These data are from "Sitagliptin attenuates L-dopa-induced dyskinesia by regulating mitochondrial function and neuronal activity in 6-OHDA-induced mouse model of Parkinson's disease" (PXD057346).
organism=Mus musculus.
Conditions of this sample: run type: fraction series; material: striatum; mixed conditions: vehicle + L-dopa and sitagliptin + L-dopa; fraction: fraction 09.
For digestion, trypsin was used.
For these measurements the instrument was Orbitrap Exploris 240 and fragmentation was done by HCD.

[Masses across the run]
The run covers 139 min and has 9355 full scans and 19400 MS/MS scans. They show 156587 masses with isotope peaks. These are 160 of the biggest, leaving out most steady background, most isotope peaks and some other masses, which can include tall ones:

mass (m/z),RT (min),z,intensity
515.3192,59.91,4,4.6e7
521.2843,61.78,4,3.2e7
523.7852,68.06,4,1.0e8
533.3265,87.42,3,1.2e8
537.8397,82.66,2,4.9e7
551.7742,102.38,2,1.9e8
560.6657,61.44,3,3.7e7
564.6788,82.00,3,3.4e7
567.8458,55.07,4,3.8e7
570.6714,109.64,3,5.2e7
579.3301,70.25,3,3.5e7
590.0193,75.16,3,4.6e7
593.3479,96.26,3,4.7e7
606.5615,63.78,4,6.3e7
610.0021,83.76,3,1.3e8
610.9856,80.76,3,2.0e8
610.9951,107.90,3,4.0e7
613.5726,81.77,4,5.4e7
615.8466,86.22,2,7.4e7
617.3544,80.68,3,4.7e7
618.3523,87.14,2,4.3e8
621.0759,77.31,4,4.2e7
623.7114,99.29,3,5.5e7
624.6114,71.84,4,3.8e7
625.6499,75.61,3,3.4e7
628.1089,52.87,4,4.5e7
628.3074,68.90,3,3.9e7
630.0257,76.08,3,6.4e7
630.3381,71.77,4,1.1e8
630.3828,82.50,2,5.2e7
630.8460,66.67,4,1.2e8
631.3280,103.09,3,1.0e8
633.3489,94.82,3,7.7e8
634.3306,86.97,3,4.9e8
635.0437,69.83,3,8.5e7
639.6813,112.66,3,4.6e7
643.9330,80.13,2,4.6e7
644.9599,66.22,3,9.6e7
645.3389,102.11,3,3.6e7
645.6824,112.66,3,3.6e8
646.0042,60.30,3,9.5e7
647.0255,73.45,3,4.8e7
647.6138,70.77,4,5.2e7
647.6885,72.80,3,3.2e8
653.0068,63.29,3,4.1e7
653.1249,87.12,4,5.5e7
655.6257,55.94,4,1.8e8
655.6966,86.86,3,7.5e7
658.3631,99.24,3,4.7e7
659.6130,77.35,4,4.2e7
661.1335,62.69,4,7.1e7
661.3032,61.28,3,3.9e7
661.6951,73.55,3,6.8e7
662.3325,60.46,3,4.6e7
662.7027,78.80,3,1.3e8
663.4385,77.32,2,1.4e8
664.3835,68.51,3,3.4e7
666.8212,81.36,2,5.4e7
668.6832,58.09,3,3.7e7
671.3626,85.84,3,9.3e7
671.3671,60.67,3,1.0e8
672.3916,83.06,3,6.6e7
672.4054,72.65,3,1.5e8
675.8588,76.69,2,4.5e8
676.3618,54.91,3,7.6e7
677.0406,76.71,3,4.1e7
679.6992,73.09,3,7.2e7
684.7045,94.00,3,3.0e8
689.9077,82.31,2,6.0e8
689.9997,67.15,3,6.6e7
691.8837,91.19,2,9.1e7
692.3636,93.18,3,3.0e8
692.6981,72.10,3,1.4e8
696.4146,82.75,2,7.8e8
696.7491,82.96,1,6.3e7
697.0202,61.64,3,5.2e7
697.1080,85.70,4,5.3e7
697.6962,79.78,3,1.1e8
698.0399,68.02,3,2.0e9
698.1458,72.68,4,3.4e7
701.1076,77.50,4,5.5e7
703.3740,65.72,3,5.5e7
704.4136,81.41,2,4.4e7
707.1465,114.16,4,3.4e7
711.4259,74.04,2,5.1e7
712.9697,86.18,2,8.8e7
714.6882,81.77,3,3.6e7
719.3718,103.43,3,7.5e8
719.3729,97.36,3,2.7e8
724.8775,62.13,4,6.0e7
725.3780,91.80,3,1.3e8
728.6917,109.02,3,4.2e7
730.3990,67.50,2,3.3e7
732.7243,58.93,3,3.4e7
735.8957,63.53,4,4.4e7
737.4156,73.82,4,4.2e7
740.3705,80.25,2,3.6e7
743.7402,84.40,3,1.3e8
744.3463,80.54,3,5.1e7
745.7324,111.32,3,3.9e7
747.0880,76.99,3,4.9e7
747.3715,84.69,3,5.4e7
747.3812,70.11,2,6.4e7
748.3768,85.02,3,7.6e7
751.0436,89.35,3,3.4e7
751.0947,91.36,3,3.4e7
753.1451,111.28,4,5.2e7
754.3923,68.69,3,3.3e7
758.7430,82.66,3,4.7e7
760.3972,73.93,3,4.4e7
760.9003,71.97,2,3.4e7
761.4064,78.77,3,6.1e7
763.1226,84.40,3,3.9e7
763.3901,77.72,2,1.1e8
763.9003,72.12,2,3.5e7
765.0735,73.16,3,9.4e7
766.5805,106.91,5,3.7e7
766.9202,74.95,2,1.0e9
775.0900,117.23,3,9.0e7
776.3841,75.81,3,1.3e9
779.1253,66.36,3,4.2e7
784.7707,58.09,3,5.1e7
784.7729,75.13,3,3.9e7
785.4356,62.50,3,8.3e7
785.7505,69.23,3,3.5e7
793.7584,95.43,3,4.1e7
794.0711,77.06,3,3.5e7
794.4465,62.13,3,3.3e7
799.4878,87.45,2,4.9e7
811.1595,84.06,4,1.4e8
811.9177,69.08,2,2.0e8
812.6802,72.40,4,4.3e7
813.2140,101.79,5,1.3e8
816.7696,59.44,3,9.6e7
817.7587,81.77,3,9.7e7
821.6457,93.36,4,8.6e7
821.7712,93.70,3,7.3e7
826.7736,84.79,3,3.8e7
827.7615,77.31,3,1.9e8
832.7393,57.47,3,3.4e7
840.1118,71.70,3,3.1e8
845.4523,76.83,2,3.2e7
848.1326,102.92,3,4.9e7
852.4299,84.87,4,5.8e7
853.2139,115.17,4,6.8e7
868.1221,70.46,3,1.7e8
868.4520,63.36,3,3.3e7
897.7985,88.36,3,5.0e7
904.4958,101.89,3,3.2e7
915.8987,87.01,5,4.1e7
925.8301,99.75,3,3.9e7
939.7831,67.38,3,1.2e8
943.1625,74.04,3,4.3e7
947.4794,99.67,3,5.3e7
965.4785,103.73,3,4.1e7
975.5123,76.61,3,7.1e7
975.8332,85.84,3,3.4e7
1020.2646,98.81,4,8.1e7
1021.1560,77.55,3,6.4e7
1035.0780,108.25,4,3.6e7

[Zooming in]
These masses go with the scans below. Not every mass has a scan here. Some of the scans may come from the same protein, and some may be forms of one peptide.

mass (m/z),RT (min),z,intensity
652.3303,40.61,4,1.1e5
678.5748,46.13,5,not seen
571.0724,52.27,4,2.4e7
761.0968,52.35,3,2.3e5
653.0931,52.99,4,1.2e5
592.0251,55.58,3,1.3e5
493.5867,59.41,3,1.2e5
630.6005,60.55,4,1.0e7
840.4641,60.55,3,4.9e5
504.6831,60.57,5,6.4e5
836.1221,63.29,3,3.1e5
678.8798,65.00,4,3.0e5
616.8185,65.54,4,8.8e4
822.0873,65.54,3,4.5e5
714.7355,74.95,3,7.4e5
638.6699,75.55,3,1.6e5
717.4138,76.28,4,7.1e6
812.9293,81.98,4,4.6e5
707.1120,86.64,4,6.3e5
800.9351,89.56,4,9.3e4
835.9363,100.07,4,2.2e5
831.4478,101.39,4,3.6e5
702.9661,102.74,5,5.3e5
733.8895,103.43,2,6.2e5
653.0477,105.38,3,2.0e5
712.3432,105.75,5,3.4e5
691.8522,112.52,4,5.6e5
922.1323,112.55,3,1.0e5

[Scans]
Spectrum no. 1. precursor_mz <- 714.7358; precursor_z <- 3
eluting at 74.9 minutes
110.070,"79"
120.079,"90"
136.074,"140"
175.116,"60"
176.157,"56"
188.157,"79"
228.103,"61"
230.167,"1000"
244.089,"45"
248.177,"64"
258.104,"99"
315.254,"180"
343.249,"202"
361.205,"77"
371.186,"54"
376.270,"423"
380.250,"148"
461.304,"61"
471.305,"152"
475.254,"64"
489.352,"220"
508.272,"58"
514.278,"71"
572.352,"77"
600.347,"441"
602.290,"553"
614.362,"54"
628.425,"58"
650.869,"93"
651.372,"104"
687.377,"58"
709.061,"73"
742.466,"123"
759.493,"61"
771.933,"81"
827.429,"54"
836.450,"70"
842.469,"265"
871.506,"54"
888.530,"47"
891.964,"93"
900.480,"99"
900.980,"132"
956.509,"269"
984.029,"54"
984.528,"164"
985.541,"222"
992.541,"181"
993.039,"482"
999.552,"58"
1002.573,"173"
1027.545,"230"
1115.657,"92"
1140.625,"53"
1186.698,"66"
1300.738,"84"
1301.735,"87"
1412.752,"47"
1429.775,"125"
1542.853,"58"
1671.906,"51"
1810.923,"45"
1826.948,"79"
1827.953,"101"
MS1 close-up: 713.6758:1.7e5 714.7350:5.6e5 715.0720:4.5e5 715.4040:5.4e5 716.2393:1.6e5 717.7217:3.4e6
ID: (+229.16)-LQEIENAINENRIK(+229.16) (99%)
Peak labels:
376.270,y1
489.352,y2
759.493,y4
380.250,y4 2+
888.530,y5
1002.573,y6
1115.657,y7
1186.698,y8
1300.738,y9
650.869,y9 2+
1429.775,y10
1542.853,y11
771.933,y11 2+
1671.906,y12
836.450,y12 2+
900.480,y13 2+
343.249,b1
471.305,b2
600.347,b3
842.469,b5
956.509,b6
1027.545,b7
1140.625,b8
827.429,b12 2+
628.425,y3-NH3
742.466,y4-NH3
871.506,y5-NH3
985.541,y6-NH3
1412.752,y10-NH3
891.964,y13-NH3 2+
315.254,a1
572.352,a3
999.552,a7
709.061,p-NH3 3+
244.089,int. EN
258.104,int. QE
371.186,int. QEI
230.167,whole tag
651.372,y9 2+ M+1
900.980,y13 2+ M+1
1301.735,y9 M+1

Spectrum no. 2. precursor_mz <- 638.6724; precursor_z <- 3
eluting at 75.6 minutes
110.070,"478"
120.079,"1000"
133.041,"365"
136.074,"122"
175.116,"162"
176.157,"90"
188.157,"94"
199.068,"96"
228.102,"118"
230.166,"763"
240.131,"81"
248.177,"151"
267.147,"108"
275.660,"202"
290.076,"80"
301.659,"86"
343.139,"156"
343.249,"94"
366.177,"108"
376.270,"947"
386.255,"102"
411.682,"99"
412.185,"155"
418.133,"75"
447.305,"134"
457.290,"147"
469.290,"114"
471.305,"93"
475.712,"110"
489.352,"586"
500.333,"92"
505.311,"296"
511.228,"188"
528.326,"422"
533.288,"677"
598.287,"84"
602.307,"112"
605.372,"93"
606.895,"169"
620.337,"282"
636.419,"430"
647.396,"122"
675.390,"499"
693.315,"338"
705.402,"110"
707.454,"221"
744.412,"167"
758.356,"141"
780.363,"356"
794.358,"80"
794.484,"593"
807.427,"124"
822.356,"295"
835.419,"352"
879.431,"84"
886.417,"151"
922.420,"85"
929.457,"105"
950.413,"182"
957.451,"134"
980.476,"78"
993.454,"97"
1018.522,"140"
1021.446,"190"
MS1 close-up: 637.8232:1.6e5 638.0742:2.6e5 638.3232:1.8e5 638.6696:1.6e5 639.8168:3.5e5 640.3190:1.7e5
ID: (+229.16)-VGM(+15.99)C(+57.02)EQAVSAFLK(+229.16) (99%)
Peak labels:
376.270,y1
489.352,y2
636.419,y3
707.454,y4
794.484,y5
386.255,b2
533.288,b3
693.315,b4
822.356,b5
950.413,b6
1021.446,b7
469.290,b3-CH4SO
758.356,b5-CH4SO
886.417,b6-CH4SO
957.451,b7-CH4SO
794.358,a5
922.420,a6
993.454,a7
418.133,int. C(+57.02)EQ
120.079,immonium F
133.041,immonium C(cam)
230.166,whole tag
Probably co-isolated: (+229.16)-LNAFC(+57.02)VTVC(+57.02)DEK(+229.16), 3+, precursor 638.66. Ions: b2 457.290, y2 505.311, b3 528.326, y3 620.337, b4 675.390, y4 780.363, b5 835.419, y5 879.431, y6 980.476

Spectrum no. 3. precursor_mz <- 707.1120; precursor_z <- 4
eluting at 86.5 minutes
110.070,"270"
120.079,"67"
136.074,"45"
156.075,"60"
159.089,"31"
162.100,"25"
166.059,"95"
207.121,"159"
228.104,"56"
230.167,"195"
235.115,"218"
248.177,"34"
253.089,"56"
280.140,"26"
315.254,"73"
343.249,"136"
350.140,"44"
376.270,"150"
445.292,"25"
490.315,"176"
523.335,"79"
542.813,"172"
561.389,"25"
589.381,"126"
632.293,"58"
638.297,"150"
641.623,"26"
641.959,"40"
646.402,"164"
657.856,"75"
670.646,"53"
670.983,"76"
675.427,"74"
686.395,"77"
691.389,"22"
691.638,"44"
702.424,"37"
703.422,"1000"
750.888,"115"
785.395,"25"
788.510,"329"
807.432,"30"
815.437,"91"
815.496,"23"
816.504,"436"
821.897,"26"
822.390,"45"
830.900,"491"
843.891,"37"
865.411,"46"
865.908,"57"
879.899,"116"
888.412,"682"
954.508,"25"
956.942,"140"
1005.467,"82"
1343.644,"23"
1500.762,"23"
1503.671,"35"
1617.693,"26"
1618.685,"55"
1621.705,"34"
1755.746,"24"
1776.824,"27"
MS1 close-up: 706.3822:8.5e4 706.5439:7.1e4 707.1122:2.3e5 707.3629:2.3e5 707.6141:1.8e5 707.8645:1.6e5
ID: (+229.16)-IFVGGIPHN(+0.98)C(+57.02)GETELREYFK(+229.16) (99%)
Peak labels:
376.270,y1
523.335,y2
686.395,y3
815.437,y4
542.813,y6 2+
657.856,y8 2+
1500.762,y10
750.888,y10 2+
830.900,y11 2+
888.412,y12 2+
956.942,y13 2+
638.297,y13 3+
1005.467,y14 2+
670.646,y14 3+
343.249,b1
490.315,b2
589.381,b3
646.402,b4
703.422,b5
816.504,b6
954.508,y5-NH3
821.897,y11-H2O 2+
822.390,y11-NH3 2+
879.899,y12-NH3 2+
315.254,a1
561.389,a3
675.427,a5
788.510,a6
207.121,int. PH-CO
235.115,int. PH
253.089,int. HN(+0.98)
350.140,int. PHN(+0.98)
110.070,immonium H
120.079,immonium F
136.074,immonium Y
230.167,whole tag
670.983,y14 3+ M+1

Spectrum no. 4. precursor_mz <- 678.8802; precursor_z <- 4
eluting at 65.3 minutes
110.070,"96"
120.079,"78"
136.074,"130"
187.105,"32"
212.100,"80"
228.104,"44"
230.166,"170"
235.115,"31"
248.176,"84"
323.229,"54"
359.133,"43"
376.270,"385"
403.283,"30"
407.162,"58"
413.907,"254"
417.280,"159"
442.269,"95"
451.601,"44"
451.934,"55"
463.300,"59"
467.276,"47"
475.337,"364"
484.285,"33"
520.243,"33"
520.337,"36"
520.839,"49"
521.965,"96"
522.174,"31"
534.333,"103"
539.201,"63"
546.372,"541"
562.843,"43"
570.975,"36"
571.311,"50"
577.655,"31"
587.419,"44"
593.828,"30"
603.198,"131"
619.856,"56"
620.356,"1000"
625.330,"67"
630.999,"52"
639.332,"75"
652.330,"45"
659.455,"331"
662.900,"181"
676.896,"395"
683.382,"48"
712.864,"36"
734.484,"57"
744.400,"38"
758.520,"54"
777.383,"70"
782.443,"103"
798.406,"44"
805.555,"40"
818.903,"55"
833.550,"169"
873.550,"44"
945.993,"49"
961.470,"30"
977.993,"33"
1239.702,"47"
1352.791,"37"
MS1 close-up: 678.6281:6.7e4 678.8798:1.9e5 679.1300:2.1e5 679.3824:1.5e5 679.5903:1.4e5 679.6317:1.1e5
ID: (+229.16)-K(+229.16)FVPHGDIPNM(+15.99)EDVLAVK(+229.16) (99%)
Peak labels:
376.270,y1
475.337,y2
546.372,y3
659.455,y4
758.520,y5
873.550,y6
587.419,b1
734.484,b2
833.550,b3
417.280,b3 2+
534.333,b5 2+
562.843,b6 2+
1239.702,b7
620.356,b7 2+
413.907,b7 3+
1352.791,b8
676.896,b8 2+
451.601,b8 3+
782.443,b10 2+
521.965,b10 3+
570.975,b11 3+
977.993,b13 2+
652.330,b13 3+
805.555,a3
212.100,int. PN
235.115,int. PH
359.133,int. PNM(+15.99)
407.162,int. PHGD
520.243,int. PHGDI
603.198,int. PNM(+15.99)ED
110.070,immonium H
120.079,immonium F
230.166,whole tag
451.934,b8 3+ M+1
571.311,b11 3+ M+1

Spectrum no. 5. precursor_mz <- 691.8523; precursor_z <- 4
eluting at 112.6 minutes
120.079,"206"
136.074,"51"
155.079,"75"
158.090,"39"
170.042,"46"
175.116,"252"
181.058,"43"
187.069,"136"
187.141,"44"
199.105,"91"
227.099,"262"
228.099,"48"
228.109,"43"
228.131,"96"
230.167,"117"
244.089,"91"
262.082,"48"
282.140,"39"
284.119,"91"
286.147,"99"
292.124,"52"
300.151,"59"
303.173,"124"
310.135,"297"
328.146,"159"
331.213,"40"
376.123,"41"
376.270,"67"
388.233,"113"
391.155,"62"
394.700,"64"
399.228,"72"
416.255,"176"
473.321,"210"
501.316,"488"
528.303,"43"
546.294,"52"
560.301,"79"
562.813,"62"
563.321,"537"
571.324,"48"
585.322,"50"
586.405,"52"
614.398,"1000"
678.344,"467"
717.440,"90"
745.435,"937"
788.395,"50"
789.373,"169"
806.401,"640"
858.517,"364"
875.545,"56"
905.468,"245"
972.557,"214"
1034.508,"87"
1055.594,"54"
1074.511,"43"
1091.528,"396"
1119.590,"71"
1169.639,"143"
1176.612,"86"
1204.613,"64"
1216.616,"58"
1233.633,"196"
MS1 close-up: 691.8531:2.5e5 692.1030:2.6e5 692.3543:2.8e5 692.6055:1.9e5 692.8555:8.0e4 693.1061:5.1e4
ID: (+229.16)-TGILMLNM(+15.99)GGPETLGEVQDFLQR (99%)
Peak labels:
175.116,y1
303.173,y2
416.255,y3
563.321,y4
678.344,y5
806.401,y6
905.468,y7
1034.508,y8
1091.528,y9
1204.613,y10
331.213,b1
388.233,b2
501.316,b3
614.398,b4
745.435,b5
858.517,b6
972.557,b7
1119.590,b8
1176.612,b9
1233.633,b10
158.090,y1-NH3
286.147,y2-NH3
399.228,y3-NH3
546.294,y4-NH3
788.395,y6-H2O
789.373,y6-NH3
394.700,y6-H2O 2+
1074.511,y9-NH3
1055.594,b8-CH4SO
1169.639,b10-CH4SO
1216.616,b10-NH3
473.321,a3
586.405,a4
717.440,a5
155.079,int. GP
187.069,int. GE
199.105,int. PE-CO
227.099,int. PE
228.131,int. LN
244.089,int. QD
262.082,int. NM(+15.99)
282.140,int. LGE-H2O
284.119,int. GPE
300.151,int. LGE
310.135,int. PET-H2O
328.146,int. PET
376.123,int. NM(+15.99)GG
391.155,int. QDF
120.079,immonium F
230.167,whole tag

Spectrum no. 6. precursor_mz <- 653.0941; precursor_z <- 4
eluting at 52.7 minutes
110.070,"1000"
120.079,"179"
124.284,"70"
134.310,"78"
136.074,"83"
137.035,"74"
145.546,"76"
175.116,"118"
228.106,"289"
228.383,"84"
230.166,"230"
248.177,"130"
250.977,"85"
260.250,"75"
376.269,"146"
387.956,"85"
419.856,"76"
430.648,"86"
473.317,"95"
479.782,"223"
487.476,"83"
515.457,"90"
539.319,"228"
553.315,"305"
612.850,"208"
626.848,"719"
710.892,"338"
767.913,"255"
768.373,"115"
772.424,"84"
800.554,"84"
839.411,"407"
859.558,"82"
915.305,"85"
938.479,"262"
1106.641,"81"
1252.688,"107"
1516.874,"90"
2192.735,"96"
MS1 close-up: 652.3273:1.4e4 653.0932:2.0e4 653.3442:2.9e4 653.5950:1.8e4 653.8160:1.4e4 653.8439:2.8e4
ID: (+229.16)-K(+229.16)GQEGFFPANHVASETLYR (90%)
Peak labels:
175.116,y1
768.373,y6
839.411,y7
938.479,y8
479.782,b5 2+
553.315,b6 2+
1252.688,b7
626.848,b7 2+
710.892,b9 2+
767.913,b10 2+
110.070,immonium H
120.079,immonium F
136.074,immonium Y
230.166,whole tag

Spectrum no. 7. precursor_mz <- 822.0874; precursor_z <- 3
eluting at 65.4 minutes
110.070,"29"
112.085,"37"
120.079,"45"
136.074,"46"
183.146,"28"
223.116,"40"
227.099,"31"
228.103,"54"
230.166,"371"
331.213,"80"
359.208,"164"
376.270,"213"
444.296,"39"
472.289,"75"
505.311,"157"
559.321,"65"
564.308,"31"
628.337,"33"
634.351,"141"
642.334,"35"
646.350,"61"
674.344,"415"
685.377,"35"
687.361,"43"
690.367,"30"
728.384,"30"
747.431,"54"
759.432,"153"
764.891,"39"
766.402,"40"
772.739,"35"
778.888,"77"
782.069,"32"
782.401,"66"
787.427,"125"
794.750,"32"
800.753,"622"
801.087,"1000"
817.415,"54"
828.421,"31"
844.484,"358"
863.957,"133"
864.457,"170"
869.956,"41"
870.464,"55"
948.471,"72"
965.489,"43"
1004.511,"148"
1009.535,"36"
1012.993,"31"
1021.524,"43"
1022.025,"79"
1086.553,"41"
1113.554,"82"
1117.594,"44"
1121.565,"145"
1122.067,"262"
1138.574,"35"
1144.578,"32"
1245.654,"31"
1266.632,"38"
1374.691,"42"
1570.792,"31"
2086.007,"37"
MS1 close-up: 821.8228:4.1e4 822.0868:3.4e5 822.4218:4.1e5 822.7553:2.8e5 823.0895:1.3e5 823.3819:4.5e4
ID: (+229.16)-ELSDIM(+15.99)REQIC(+57.02)PLEEK(+229.16) (99%)
Peak labels:
376.270,y1
505.311,y2
634.351,y3
747.431,y4
844.484,y5
1004.511,y6
1117.594,y7
1245.654,y8
1374.691,y9
359.208,b1
472.289,b2
559.321,b3
674.344,b4
787.427,b5
870.464,b6-CH4SO
331.213,a1
444.296,a2
646.350,a4
759.432,a5
800.753,p-CH4SO 3+
112.085,immonium R-NH3
230.166,whole tag
801.087,p-CH4SO 3+ M+1

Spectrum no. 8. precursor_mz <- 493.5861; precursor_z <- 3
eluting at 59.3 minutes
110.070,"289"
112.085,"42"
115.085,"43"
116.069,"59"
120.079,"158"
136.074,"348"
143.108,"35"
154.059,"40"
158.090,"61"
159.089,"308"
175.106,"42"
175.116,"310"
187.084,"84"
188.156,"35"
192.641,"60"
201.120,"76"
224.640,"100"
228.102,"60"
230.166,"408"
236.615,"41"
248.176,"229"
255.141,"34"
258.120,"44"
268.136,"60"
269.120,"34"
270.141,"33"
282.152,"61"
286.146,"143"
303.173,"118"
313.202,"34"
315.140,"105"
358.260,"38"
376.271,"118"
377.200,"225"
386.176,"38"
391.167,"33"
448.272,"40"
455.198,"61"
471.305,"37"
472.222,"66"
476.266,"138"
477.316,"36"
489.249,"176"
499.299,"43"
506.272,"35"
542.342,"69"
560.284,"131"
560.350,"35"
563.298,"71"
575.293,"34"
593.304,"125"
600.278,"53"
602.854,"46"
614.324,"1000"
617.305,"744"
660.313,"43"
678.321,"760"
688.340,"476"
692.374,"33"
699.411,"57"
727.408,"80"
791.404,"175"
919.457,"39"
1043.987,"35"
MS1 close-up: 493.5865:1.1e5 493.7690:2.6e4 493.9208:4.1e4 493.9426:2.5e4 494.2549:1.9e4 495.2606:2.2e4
ID: (+229.16)-M(+15.99)VSDIAGAWQR (99%)
Peak labels:
175.116,y1
303.173,y2
489.249,y3
560.284,y4
617.305,y5
688.340,y6
377.200,b1
476.266,b2
563.298,b3
678.321,b4
791.404,b5
919.457,b7
158.090,y1-NH3
286.146,y2-NH3
472.222,y3-NH3
236.615,y3-NH3 2+
600.278,y5-NH3
499.299,b3-CH4SO
614.324,b4-CH4SO
660.313,b4-H2O
727.408,b5-CH4SO
448.272,a2
258.120,int. AW
315.140,int. WQ
386.176,int. AWQ
112.085,immonium R-NH3
159.089,immonium W
230.166,whole tag

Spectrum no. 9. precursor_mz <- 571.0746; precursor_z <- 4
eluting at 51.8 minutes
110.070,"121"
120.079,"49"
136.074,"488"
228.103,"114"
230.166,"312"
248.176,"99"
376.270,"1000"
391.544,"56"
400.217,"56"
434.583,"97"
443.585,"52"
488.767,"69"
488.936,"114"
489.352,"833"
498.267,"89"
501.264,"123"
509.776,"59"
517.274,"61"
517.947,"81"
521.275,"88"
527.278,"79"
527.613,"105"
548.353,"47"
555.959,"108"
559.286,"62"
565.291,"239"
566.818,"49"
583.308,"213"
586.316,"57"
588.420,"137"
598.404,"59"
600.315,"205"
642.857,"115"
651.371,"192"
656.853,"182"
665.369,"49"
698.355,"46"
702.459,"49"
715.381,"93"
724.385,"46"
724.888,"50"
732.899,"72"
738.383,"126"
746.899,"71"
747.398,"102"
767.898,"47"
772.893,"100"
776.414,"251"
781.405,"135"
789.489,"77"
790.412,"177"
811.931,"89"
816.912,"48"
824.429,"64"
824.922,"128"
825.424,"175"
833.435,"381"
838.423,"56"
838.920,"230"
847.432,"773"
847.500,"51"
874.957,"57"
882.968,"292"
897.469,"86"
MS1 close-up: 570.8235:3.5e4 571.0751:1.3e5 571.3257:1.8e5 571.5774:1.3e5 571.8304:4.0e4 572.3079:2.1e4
ID: (+229.16)-AREEFRPTIYSNVIK(+229.16) (99%)
Peak labels:
376.270,y1
489.352,y2
588.420,y3
702.459,y4
789.489,y5
715.381,b4
509.776,b6 2+
665.369,b9 2+
746.899,b10 2+
498.267,b10 3+
790.412,b11 2+
527.278,b11 3+
847.432,b12 2+
565.291,b12 3+
698.355,b4-NH3
501.264,b6-NH3 2+
600.315,b8-NH3 2+
656.853,b9-NH3 2+
738.383,b10-NH3 2+
781.405,b11-H2O 2+
838.423,b12-H2O 2+
838.920,b12-NH3 2+
566.818,p-NH3 4+
120.079,immonium F
136.074,immonium Y
230.166,whole tag
527.613,b11 3+ M+1
747.398,b10 2+ M+1

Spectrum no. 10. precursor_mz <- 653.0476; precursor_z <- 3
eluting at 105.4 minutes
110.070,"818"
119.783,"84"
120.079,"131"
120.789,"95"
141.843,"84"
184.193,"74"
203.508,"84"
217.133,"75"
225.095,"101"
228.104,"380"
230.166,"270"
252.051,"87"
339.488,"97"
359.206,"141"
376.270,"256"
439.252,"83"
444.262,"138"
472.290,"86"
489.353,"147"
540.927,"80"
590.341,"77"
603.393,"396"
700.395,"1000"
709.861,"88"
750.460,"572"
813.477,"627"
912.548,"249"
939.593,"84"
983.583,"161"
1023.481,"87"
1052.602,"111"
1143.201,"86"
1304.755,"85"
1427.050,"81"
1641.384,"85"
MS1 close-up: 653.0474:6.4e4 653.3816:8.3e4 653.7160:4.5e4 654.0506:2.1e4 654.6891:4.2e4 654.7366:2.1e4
ID: (+229.16)-ELLDLVASHFNLK(+229.16) (99%)
Peak labels:
376.270,y1
489.353,y2
603.393,y3
750.460,y4
444.262,y5 2+
359.206,b1
472.290,b2
700.395,b4
813.477,b5
912.548,b6
983.583,b7
1052.602,b8-H2O
225.095,int. SH
110.070,immonium H
120.079,immonium F
230.166,whole tag

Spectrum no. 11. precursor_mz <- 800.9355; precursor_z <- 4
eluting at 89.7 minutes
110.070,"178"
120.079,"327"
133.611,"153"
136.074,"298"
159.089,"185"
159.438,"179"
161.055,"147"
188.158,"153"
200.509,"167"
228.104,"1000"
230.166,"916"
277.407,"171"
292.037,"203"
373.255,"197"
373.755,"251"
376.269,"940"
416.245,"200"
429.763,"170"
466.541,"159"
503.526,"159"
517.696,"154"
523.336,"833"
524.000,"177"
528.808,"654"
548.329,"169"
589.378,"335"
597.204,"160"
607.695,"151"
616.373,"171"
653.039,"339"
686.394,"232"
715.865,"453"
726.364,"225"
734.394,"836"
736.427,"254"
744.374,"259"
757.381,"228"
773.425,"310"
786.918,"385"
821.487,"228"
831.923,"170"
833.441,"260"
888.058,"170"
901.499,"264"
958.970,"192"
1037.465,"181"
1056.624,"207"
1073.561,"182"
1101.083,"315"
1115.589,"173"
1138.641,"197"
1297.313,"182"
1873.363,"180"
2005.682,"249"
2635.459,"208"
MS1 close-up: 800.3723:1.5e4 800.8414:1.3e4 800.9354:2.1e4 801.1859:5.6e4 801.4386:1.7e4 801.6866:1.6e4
ID: (+229.16)-WK(+229.16)PAN(+0.98)LK(+229.16)DVTDEDLNSYFK(+229.16) (98%)
Peak labels:
376.269,y1
523.336,y2
686.394,y3
773.425,y4
1115.589,y7
416.245,b1
528.808,b5 2+
821.487,b8 2+
653.039,b11 3+
1101.083,b13 2+
734.394,b13 3+
120.079,immonium F
136.074,immonium Y
159.089,immonium W
230.166,whole tag

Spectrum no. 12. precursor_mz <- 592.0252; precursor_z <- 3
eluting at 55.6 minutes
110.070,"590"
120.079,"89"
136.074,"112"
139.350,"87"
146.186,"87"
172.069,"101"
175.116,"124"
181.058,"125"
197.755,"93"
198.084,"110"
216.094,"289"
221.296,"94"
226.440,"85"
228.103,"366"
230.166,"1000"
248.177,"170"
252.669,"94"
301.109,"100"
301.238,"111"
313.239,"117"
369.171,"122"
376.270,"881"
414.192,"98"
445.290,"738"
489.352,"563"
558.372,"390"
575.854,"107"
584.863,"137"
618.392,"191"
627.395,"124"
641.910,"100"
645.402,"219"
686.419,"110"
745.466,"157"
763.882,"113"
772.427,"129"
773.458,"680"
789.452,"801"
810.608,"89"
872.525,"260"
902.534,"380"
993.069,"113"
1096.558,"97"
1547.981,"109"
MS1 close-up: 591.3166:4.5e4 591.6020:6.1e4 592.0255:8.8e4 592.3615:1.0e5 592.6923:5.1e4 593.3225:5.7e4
ID: SK(+229.16)ISQVLGNEIK(+229.16) (99%)
Peak labels:
376.270,y1
489.352,y2
618.392,y3
789.452,y5
902.534,y6
445.290,b2
558.372,b3
645.402,b4
773.458,b5
872.525,b6
772.427,y5-NH3
627.395,b4-H2O
745.466,a5
172.069,int. GN
198.084,int. SQ-H2O
216.094,int. SQ
301.109,int. GNE
414.192,int. LGNE
230.166,whole tag

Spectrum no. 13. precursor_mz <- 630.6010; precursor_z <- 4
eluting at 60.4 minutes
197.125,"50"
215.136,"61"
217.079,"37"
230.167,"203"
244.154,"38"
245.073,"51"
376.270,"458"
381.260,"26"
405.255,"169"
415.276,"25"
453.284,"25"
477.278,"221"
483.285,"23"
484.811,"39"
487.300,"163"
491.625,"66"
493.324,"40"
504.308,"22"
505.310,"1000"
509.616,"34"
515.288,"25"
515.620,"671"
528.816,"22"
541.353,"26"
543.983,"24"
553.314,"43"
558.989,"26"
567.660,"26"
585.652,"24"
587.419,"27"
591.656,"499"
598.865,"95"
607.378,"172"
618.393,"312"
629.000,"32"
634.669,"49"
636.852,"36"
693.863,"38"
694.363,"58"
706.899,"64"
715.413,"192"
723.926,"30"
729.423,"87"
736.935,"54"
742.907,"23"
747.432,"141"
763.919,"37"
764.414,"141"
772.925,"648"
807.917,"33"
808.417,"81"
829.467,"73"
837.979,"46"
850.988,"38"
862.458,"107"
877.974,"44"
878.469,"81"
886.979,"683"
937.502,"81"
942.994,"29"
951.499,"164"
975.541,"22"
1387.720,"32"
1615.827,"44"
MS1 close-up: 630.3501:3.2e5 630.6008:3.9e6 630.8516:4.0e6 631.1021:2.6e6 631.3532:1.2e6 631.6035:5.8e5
ID: (+229.16)-K(+229.16)IERLDTDDLDEIEK(+229.16) (99%)
Peak labels:
376.270,y1
505.310,y2
618.393,y3
747.432,y4
862.458,y5
975.541,y6
587.419,b1
415.276,b3 2+
493.324,b4 2+
607.378,b6 2+
405.255,b6 3+
715.413,b8 2+
477.278,b8 3+
772.925,b9 2+
515.620,b9 3+
829.467,b10 2+
553.314,b10 3+
886.979,b11 2+
591.656,b11 3+
951.499,b12 2+
634.669,b12 3+
487.300,y2-H2O
244.154,y2-H2O 2+
729.423,y4-H2O
484.811,b4-NH3 2+
541.353,b5-NH3 2+
598.865,b6-NH3 2+
706.899,b8-NH3 2+
763.919,b9-H2O 2+
764.414,b9-NH3 2+
877.974,b11-H2O 2+
878.469,b11-NH3 2+
942.994,b12-NH3 2+
217.079,int. DT
245.073,int. DE
230.167,whole tag

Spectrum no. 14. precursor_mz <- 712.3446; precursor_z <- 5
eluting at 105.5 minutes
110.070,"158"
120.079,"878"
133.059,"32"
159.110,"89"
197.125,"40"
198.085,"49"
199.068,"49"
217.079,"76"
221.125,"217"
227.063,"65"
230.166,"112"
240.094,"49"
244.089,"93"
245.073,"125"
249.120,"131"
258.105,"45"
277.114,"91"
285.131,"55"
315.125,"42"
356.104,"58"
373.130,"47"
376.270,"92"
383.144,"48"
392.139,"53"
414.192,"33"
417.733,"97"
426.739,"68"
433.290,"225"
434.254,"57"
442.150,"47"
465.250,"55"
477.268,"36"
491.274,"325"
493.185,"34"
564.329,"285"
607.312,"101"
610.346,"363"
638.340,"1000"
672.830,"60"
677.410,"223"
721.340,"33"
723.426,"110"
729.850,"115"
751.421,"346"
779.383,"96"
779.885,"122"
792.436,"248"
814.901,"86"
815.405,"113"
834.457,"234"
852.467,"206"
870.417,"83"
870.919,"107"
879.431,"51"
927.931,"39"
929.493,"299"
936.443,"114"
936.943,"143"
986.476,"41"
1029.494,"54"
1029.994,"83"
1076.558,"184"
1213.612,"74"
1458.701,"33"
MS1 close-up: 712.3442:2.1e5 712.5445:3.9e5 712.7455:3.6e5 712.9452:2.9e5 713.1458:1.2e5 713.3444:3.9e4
ID: (+229.16)-GFGFITFEDEQSVDQAVNMHFHDIMGK(+229.16) (99%)
Peak labels:
376.270,y1
433.290,y2
564.329,y3
677.410,y4
792.436,y5
929.493,y6
465.250,y6 2+
1076.558,y7
1213.612,y8
607.312,y8 2+
672.830,y9 2+
1458.701,y10
729.850,y10 2+
779.383,y11 2+
814.901,y12 2+
936.443,y14 2+
1029.494,y16 2+
434.254,b2
491.274,b3
638.340,b4
751.421,b5
852.467,b6
721.340,y10-NH3 2+
870.417,y13-NH3 2+
927.931,y14-NH3 2+
834.457,b6-H2O
610.346,a4
723.426,a5
217.079,int. ED-CO
221.125,int. TF-CO
227.063,int. ED-H2O
240.094,int. EQ-H2O
244.089,int. DQ
245.073,int. ED
249.120,int. TF
258.105,int. EQ
277.114,int. FE
285.131,int. HF
315.125,int. DQA
373.130,int. DEQ
383.144,int. NMH
392.139,int. FED
414.192,int. VDQA
493.185,int. TFED
110.070,immonium H
120.079,immonium F
230.166,whole tag
779.885,y11 2+ M+1
815.405,y12 2+ M+1
870.919,y13-NH3 2+ M+1
936.943,y14 2+ M+1
1029.994,y16 2+ M+1

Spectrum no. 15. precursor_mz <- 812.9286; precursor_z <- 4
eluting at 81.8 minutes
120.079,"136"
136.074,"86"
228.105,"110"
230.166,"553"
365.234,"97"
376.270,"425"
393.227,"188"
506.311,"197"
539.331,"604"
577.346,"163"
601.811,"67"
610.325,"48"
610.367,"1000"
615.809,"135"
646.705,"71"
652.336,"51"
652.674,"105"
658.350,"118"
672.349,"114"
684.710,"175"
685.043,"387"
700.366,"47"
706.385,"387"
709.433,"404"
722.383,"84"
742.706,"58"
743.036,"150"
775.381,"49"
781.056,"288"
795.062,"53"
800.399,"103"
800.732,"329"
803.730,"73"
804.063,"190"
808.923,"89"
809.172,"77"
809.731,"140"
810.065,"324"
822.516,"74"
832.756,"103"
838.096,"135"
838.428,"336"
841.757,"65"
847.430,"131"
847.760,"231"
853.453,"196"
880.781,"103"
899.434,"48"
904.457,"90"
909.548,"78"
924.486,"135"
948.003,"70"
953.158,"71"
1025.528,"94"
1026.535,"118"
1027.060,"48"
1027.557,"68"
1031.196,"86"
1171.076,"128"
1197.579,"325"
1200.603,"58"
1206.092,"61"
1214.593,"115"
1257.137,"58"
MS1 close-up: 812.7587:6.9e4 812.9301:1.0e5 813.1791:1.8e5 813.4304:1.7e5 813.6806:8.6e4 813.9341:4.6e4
ID: no confident match

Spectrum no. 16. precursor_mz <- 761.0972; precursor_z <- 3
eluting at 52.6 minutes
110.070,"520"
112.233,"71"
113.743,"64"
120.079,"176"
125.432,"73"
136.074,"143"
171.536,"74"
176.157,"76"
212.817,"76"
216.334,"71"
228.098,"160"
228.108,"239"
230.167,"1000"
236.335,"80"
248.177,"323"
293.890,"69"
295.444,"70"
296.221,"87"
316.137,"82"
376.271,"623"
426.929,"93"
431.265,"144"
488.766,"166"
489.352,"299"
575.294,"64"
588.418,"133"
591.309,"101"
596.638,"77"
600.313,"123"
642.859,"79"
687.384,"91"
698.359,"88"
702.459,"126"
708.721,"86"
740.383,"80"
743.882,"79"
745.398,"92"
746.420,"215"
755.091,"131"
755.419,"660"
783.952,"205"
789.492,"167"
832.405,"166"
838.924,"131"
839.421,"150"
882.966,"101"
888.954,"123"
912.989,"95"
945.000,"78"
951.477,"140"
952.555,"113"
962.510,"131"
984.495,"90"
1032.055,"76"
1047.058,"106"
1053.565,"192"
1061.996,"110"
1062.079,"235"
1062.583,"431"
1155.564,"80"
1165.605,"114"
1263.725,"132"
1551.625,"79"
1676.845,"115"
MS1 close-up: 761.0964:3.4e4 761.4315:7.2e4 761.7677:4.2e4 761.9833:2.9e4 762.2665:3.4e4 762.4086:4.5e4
The same neutral mass as scan 9, at another charge. Recurring here: scan 9's y1, y2, y3, y4 and y5.
ID: (+229.16)-AREEFRPTIYSNVIK(+229.16) (99%)
Peak labels:
376.271,y1
489.352,y2
588.418,y3
702.459,y4
789.492,y5
952.555,y6
1263.725,y9
783.952,y11 2+
912.989,y13 2+
698.359,b4-NH3
600.313,b8-NH3 2+
1676.845,b12-NH3
838.924,b12-NH3 2+
945.000,b14-NH3 2+
755.091,p-H2O 3+
755.419,p-NH3 3+
120.079,immonium F
136.074,immonium Y
230.167,whole tag
839.421,b12-NH3 2+ M+1

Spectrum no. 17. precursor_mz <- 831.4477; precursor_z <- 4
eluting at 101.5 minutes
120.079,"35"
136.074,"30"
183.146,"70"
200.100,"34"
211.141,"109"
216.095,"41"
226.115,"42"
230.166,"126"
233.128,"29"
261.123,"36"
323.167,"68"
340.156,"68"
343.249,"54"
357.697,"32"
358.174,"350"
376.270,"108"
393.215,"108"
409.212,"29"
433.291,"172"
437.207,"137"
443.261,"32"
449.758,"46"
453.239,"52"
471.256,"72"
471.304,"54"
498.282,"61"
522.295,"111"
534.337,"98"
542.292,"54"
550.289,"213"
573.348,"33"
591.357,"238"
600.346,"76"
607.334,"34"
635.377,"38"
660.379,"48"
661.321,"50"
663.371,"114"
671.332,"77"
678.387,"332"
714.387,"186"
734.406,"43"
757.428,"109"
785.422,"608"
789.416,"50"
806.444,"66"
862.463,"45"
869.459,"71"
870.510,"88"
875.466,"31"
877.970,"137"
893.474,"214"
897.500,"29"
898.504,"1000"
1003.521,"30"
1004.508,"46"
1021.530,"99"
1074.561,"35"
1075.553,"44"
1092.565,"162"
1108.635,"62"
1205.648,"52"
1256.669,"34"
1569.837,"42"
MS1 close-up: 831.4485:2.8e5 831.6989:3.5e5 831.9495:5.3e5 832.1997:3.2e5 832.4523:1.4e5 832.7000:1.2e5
ID: (+229.16)-IQENALPLM(+15.99)LAEPPQNLIAQSQSGTGK(+229.16) (99%)
Peak labels:
376.270,y1
433.291,y2
534.337,y3
591.357,y4
678.387,y5
806.444,y6
893.474,y7
1021.530,y8
1092.565,y9
1205.648,y10
877.970,y15 2+
343.249,b1
471.304,b2
600.346,b3
714.387,b4
785.422,b5
898.504,b6
1108.635,b8
573.348,y4-H2O
660.379,y5-H2O
789.416,y6-NH3
875.466,y7-H2O
1003.521,y8-H2O
1004.508,y8-NH3
1074.561,y9-H2O
869.459,y15-NH3 2+
757.428,a5
870.510,a6
183.146,int. LP-CO
200.100,int. AQ
211.141,int. LP
216.095,int. QS
226.115,int. PQ
233.128,int. LM(+15.99)-CO
261.123,int. LM(+15.99)
323.167,int. PPQ
340.156,int. PQN
358.174,int. PLM(+15.99)
437.207,int. PPQN
453.239,int. PQNL
471.256,int. LPLM(+15.99)
542.292,int. PLM(+15.99)LA
550.289,int. PPQNL
663.371,int. PPQNLI
671.332,int. PLM(+15.99)LAE
230.166,whole tag

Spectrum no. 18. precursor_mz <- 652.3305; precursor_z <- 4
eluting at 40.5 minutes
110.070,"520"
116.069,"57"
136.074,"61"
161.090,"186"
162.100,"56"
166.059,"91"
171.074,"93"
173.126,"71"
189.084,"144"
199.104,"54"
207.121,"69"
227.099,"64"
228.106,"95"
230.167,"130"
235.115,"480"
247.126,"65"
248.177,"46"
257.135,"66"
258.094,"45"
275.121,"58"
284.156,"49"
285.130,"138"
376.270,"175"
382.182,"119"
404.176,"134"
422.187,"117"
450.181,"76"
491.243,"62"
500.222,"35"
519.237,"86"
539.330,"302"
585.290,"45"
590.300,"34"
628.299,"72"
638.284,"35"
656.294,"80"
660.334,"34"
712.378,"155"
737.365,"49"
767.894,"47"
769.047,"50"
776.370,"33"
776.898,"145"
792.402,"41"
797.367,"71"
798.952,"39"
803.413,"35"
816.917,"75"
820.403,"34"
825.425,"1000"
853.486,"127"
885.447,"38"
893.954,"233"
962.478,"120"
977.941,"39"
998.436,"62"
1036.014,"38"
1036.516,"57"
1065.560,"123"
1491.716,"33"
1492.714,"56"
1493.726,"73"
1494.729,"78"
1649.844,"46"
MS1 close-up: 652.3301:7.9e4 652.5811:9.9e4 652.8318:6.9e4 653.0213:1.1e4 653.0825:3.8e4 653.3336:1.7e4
ID: TSLPHFHHPETTRPDSNIYK(+229.16) (99%)
Peak labels:
376.270,y1
539.330,y2
853.486,y5
1065.560,y7
712.378,y10 2+
776.898,y11 2+
1649.844,y12
825.425,y12 2+
893.954,y13 2+
962.478,y14 2+
1036.014,y15 2+
769.047,y17 3+
189.084,b2
820.403,b7
977.941,b17 2+
767.894,y11-H2O 2+
816.917,y12-NH3 2+
885.447,y13-NH3 2+
171.074,b2-H2O
284.156,b3-H2O
161.090,a2
792.402,a7
199.104,int. PE-CO
207.121,int. PH-CO
227.099,int. PE
235.115,int. PH
247.126,int. HH-CO
257.135,int. HF-CO
275.121,int. HH
285.130,int. HF
382.182,int. PHF
422.187,int. HFH
519.237,int. PHFH
585.290,int. PETTR
656.294,int. PHFHH
110.070,immonium H
136.074,immonium Y
230.167,whole tag
1036.516,y15 2+ M+1

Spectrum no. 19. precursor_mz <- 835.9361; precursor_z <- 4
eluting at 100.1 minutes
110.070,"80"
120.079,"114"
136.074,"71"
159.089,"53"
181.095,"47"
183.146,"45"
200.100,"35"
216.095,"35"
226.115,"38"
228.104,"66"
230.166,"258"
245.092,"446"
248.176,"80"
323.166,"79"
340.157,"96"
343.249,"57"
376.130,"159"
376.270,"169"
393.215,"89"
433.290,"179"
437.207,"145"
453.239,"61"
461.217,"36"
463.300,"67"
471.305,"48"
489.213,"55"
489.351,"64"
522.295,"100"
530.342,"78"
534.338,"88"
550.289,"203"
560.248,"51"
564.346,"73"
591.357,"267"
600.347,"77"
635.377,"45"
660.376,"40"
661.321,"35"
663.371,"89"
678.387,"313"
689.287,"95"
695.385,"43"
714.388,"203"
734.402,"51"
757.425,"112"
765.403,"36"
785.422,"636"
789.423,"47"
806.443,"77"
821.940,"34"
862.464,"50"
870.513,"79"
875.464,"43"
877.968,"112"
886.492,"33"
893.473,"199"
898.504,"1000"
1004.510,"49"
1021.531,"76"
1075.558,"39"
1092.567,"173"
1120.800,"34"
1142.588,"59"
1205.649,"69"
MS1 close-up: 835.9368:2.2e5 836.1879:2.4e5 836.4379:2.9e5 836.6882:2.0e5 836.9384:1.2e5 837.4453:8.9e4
ID: (+229.16)-IQENALPM(+15.99)MLAEPPQNLIAQSQSGTGK(+229.16) (95%)
Peak labels:
376.270,y1
433.290,y2
534.338,y3
591.357,y4
678.387,y5
806.443,y6
893.473,y7
1021.531,y8
1092.567,y9
1205.649,y10
877.968,y15 2+
343.249,b1
471.305,b2
600.347,b3
714.388,b4
785.422,b5
898.504,b6
1142.588,b8
660.376,y5-H2O
789.423,y6-NH3
875.464,y7-H2O
1004.510,y8-NH3
757.425,a5
870.513,a6
200.100,int. AQ
216.095,int. QS
226.115,int. PQ
245.092,int. PM(+15.99)
323.166,int. PPQ
340.157,int. PQN
376.130,int. PM(+15.99)M
437.207,int. PPQN
453.239,int. PQNL
489.213,int. LPM(+15.99)M
550.289,int. PPQNL
560.248,int. PM(+15.99)MLA
663.371,int. PPQNLI
689.287,int. PM(+15.99)MLAE
230.166,whole tag

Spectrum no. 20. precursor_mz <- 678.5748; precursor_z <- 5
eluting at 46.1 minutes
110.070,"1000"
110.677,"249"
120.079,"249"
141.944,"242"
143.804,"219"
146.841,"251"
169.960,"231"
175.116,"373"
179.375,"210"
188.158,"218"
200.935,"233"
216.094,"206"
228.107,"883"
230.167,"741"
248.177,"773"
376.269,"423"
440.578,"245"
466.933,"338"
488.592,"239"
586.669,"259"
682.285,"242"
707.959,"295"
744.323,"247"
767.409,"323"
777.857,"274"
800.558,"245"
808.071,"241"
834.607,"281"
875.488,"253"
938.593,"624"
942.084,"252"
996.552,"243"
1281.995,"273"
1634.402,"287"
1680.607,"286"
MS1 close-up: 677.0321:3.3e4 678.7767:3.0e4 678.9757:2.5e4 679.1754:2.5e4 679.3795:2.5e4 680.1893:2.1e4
ID: no confident match

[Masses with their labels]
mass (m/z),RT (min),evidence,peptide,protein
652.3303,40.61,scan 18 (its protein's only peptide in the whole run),TSLPHFHHPETTRPDSNIYK(+229.16),Dmtn (rests on one peptide)
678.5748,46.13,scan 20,unlabelled,-
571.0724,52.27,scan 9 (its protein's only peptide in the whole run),(+229.16)-AREEFRPTIYSNVIK(+229.16),Gna13 (rests on one peptide)
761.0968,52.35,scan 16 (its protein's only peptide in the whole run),(+229.16)-AREEFRPTIYSNVIK(+229.16),Gna13 (rests on one peptide)
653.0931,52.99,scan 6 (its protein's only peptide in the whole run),(+229.16)-K(+229.16)GQEGFFPANHVASETLYR,Ahi1 (rests on one peptide)
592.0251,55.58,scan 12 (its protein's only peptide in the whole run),SK(+229.16)ISQVLGNEIK(+229.16),Trp53i11 (rests on one peptide)
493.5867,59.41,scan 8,(+229.16)-M(+15.99)VSDIAGAWQR,Actn2
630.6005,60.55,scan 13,(+229.16)-K(+229.16)IERLDTDDLDEIEK(+229.16),Ddx19a
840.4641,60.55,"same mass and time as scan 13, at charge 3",(+229.16)-K(+229.16)IERLDTDDLDEIEK(+229.16),Ddx19a
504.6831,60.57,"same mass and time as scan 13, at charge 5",(+229.16)-K(+229.16)IERLDTDDLDEIEK(+229.16),Ddx19a
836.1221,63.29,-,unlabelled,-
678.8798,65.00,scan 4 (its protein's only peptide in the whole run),(+229.16)-K(+229.16)FVPHGDIPNM(+15.99)EDVLAVK(+229.16),Lgi2 (rests on one peptide)
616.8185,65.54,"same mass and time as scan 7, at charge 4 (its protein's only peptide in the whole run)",(+229.16)-ELSDIM(+15.99)REQIC(+57.02)PLEEK(+229.16),Dock9 (or a close relative) (rests on one peptide)
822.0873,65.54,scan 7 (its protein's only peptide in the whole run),(+229.16)-ELSDIM(+15.99)REQIC(+57.02)PLEEK(+229.16),Dock9 (or a close relative) (rests on one peptide)
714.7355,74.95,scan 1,(+229.16)-LQEIENAINENRIK(+229.16),Frmd4a
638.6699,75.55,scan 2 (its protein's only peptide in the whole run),(+229.16)-VGM(+15.99)C(+57.02)EQAVSAFLK(+229.16),Wdr35 (rests on one peptide)
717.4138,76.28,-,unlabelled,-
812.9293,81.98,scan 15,unlabelled,-
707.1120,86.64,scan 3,(+229.16)-IFVGGIPHN(+0.98)C(+57.02)GETELREYFK(+229.16),Dazap1
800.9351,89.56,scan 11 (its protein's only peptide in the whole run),(+229.16)-WK(+229.16)PAN(+0.98)LK(+229.16)DVTDEDLNSYFK(+229.16),Hibch (rests on one peptide)
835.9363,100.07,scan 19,(+229.16)-IQENALPM(+15.99)MLAEPPQNLIAQSQSGTGK(+229.16),Ddx19a
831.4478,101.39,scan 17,(+229.16)-IQENALPLM(+15.99)LAEPPQNLIAQSQSGTGK(+229.16),a variant or close relative of Ddx19a
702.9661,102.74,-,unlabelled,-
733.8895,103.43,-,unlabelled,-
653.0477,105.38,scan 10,(+229.16)-ELLDLVASHFNLK(+229.16),Frmd4a (or a close relative)
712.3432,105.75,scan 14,(+229.16)-GFGFITFEDEQSVDQAVNMHFHDIMGK(+229.16),Dazap1
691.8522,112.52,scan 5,(+229.16)-TGILMLNM(+15.99)GGPETLGEVQDFLQR,Fech
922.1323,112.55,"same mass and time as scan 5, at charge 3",(+229.16)-TGILMLNM(+15.99)GGPETLGEVQDFLQR,Fech

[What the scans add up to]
- Scans 1 and 10: 2 peptides of FERM domain-containing protein 4A (Frmd4a, Q8BIE6). These scans cover residues 29-41 and 492-505 of its 1020 residues. 1 of the peptides could also come from a close relative.
- Scans 3 and 14: 2 peptides of DAZ-associated protein 1 (Dazap1, Q9JII5). These scans cover residues 115-134 and 155-181 of its 406 residues.
- Scans 13, 17 and 19: 3 peptides of ATP-dependent RNA helicase DDX19A (Ddx19a, Q61655) or of its close relatives.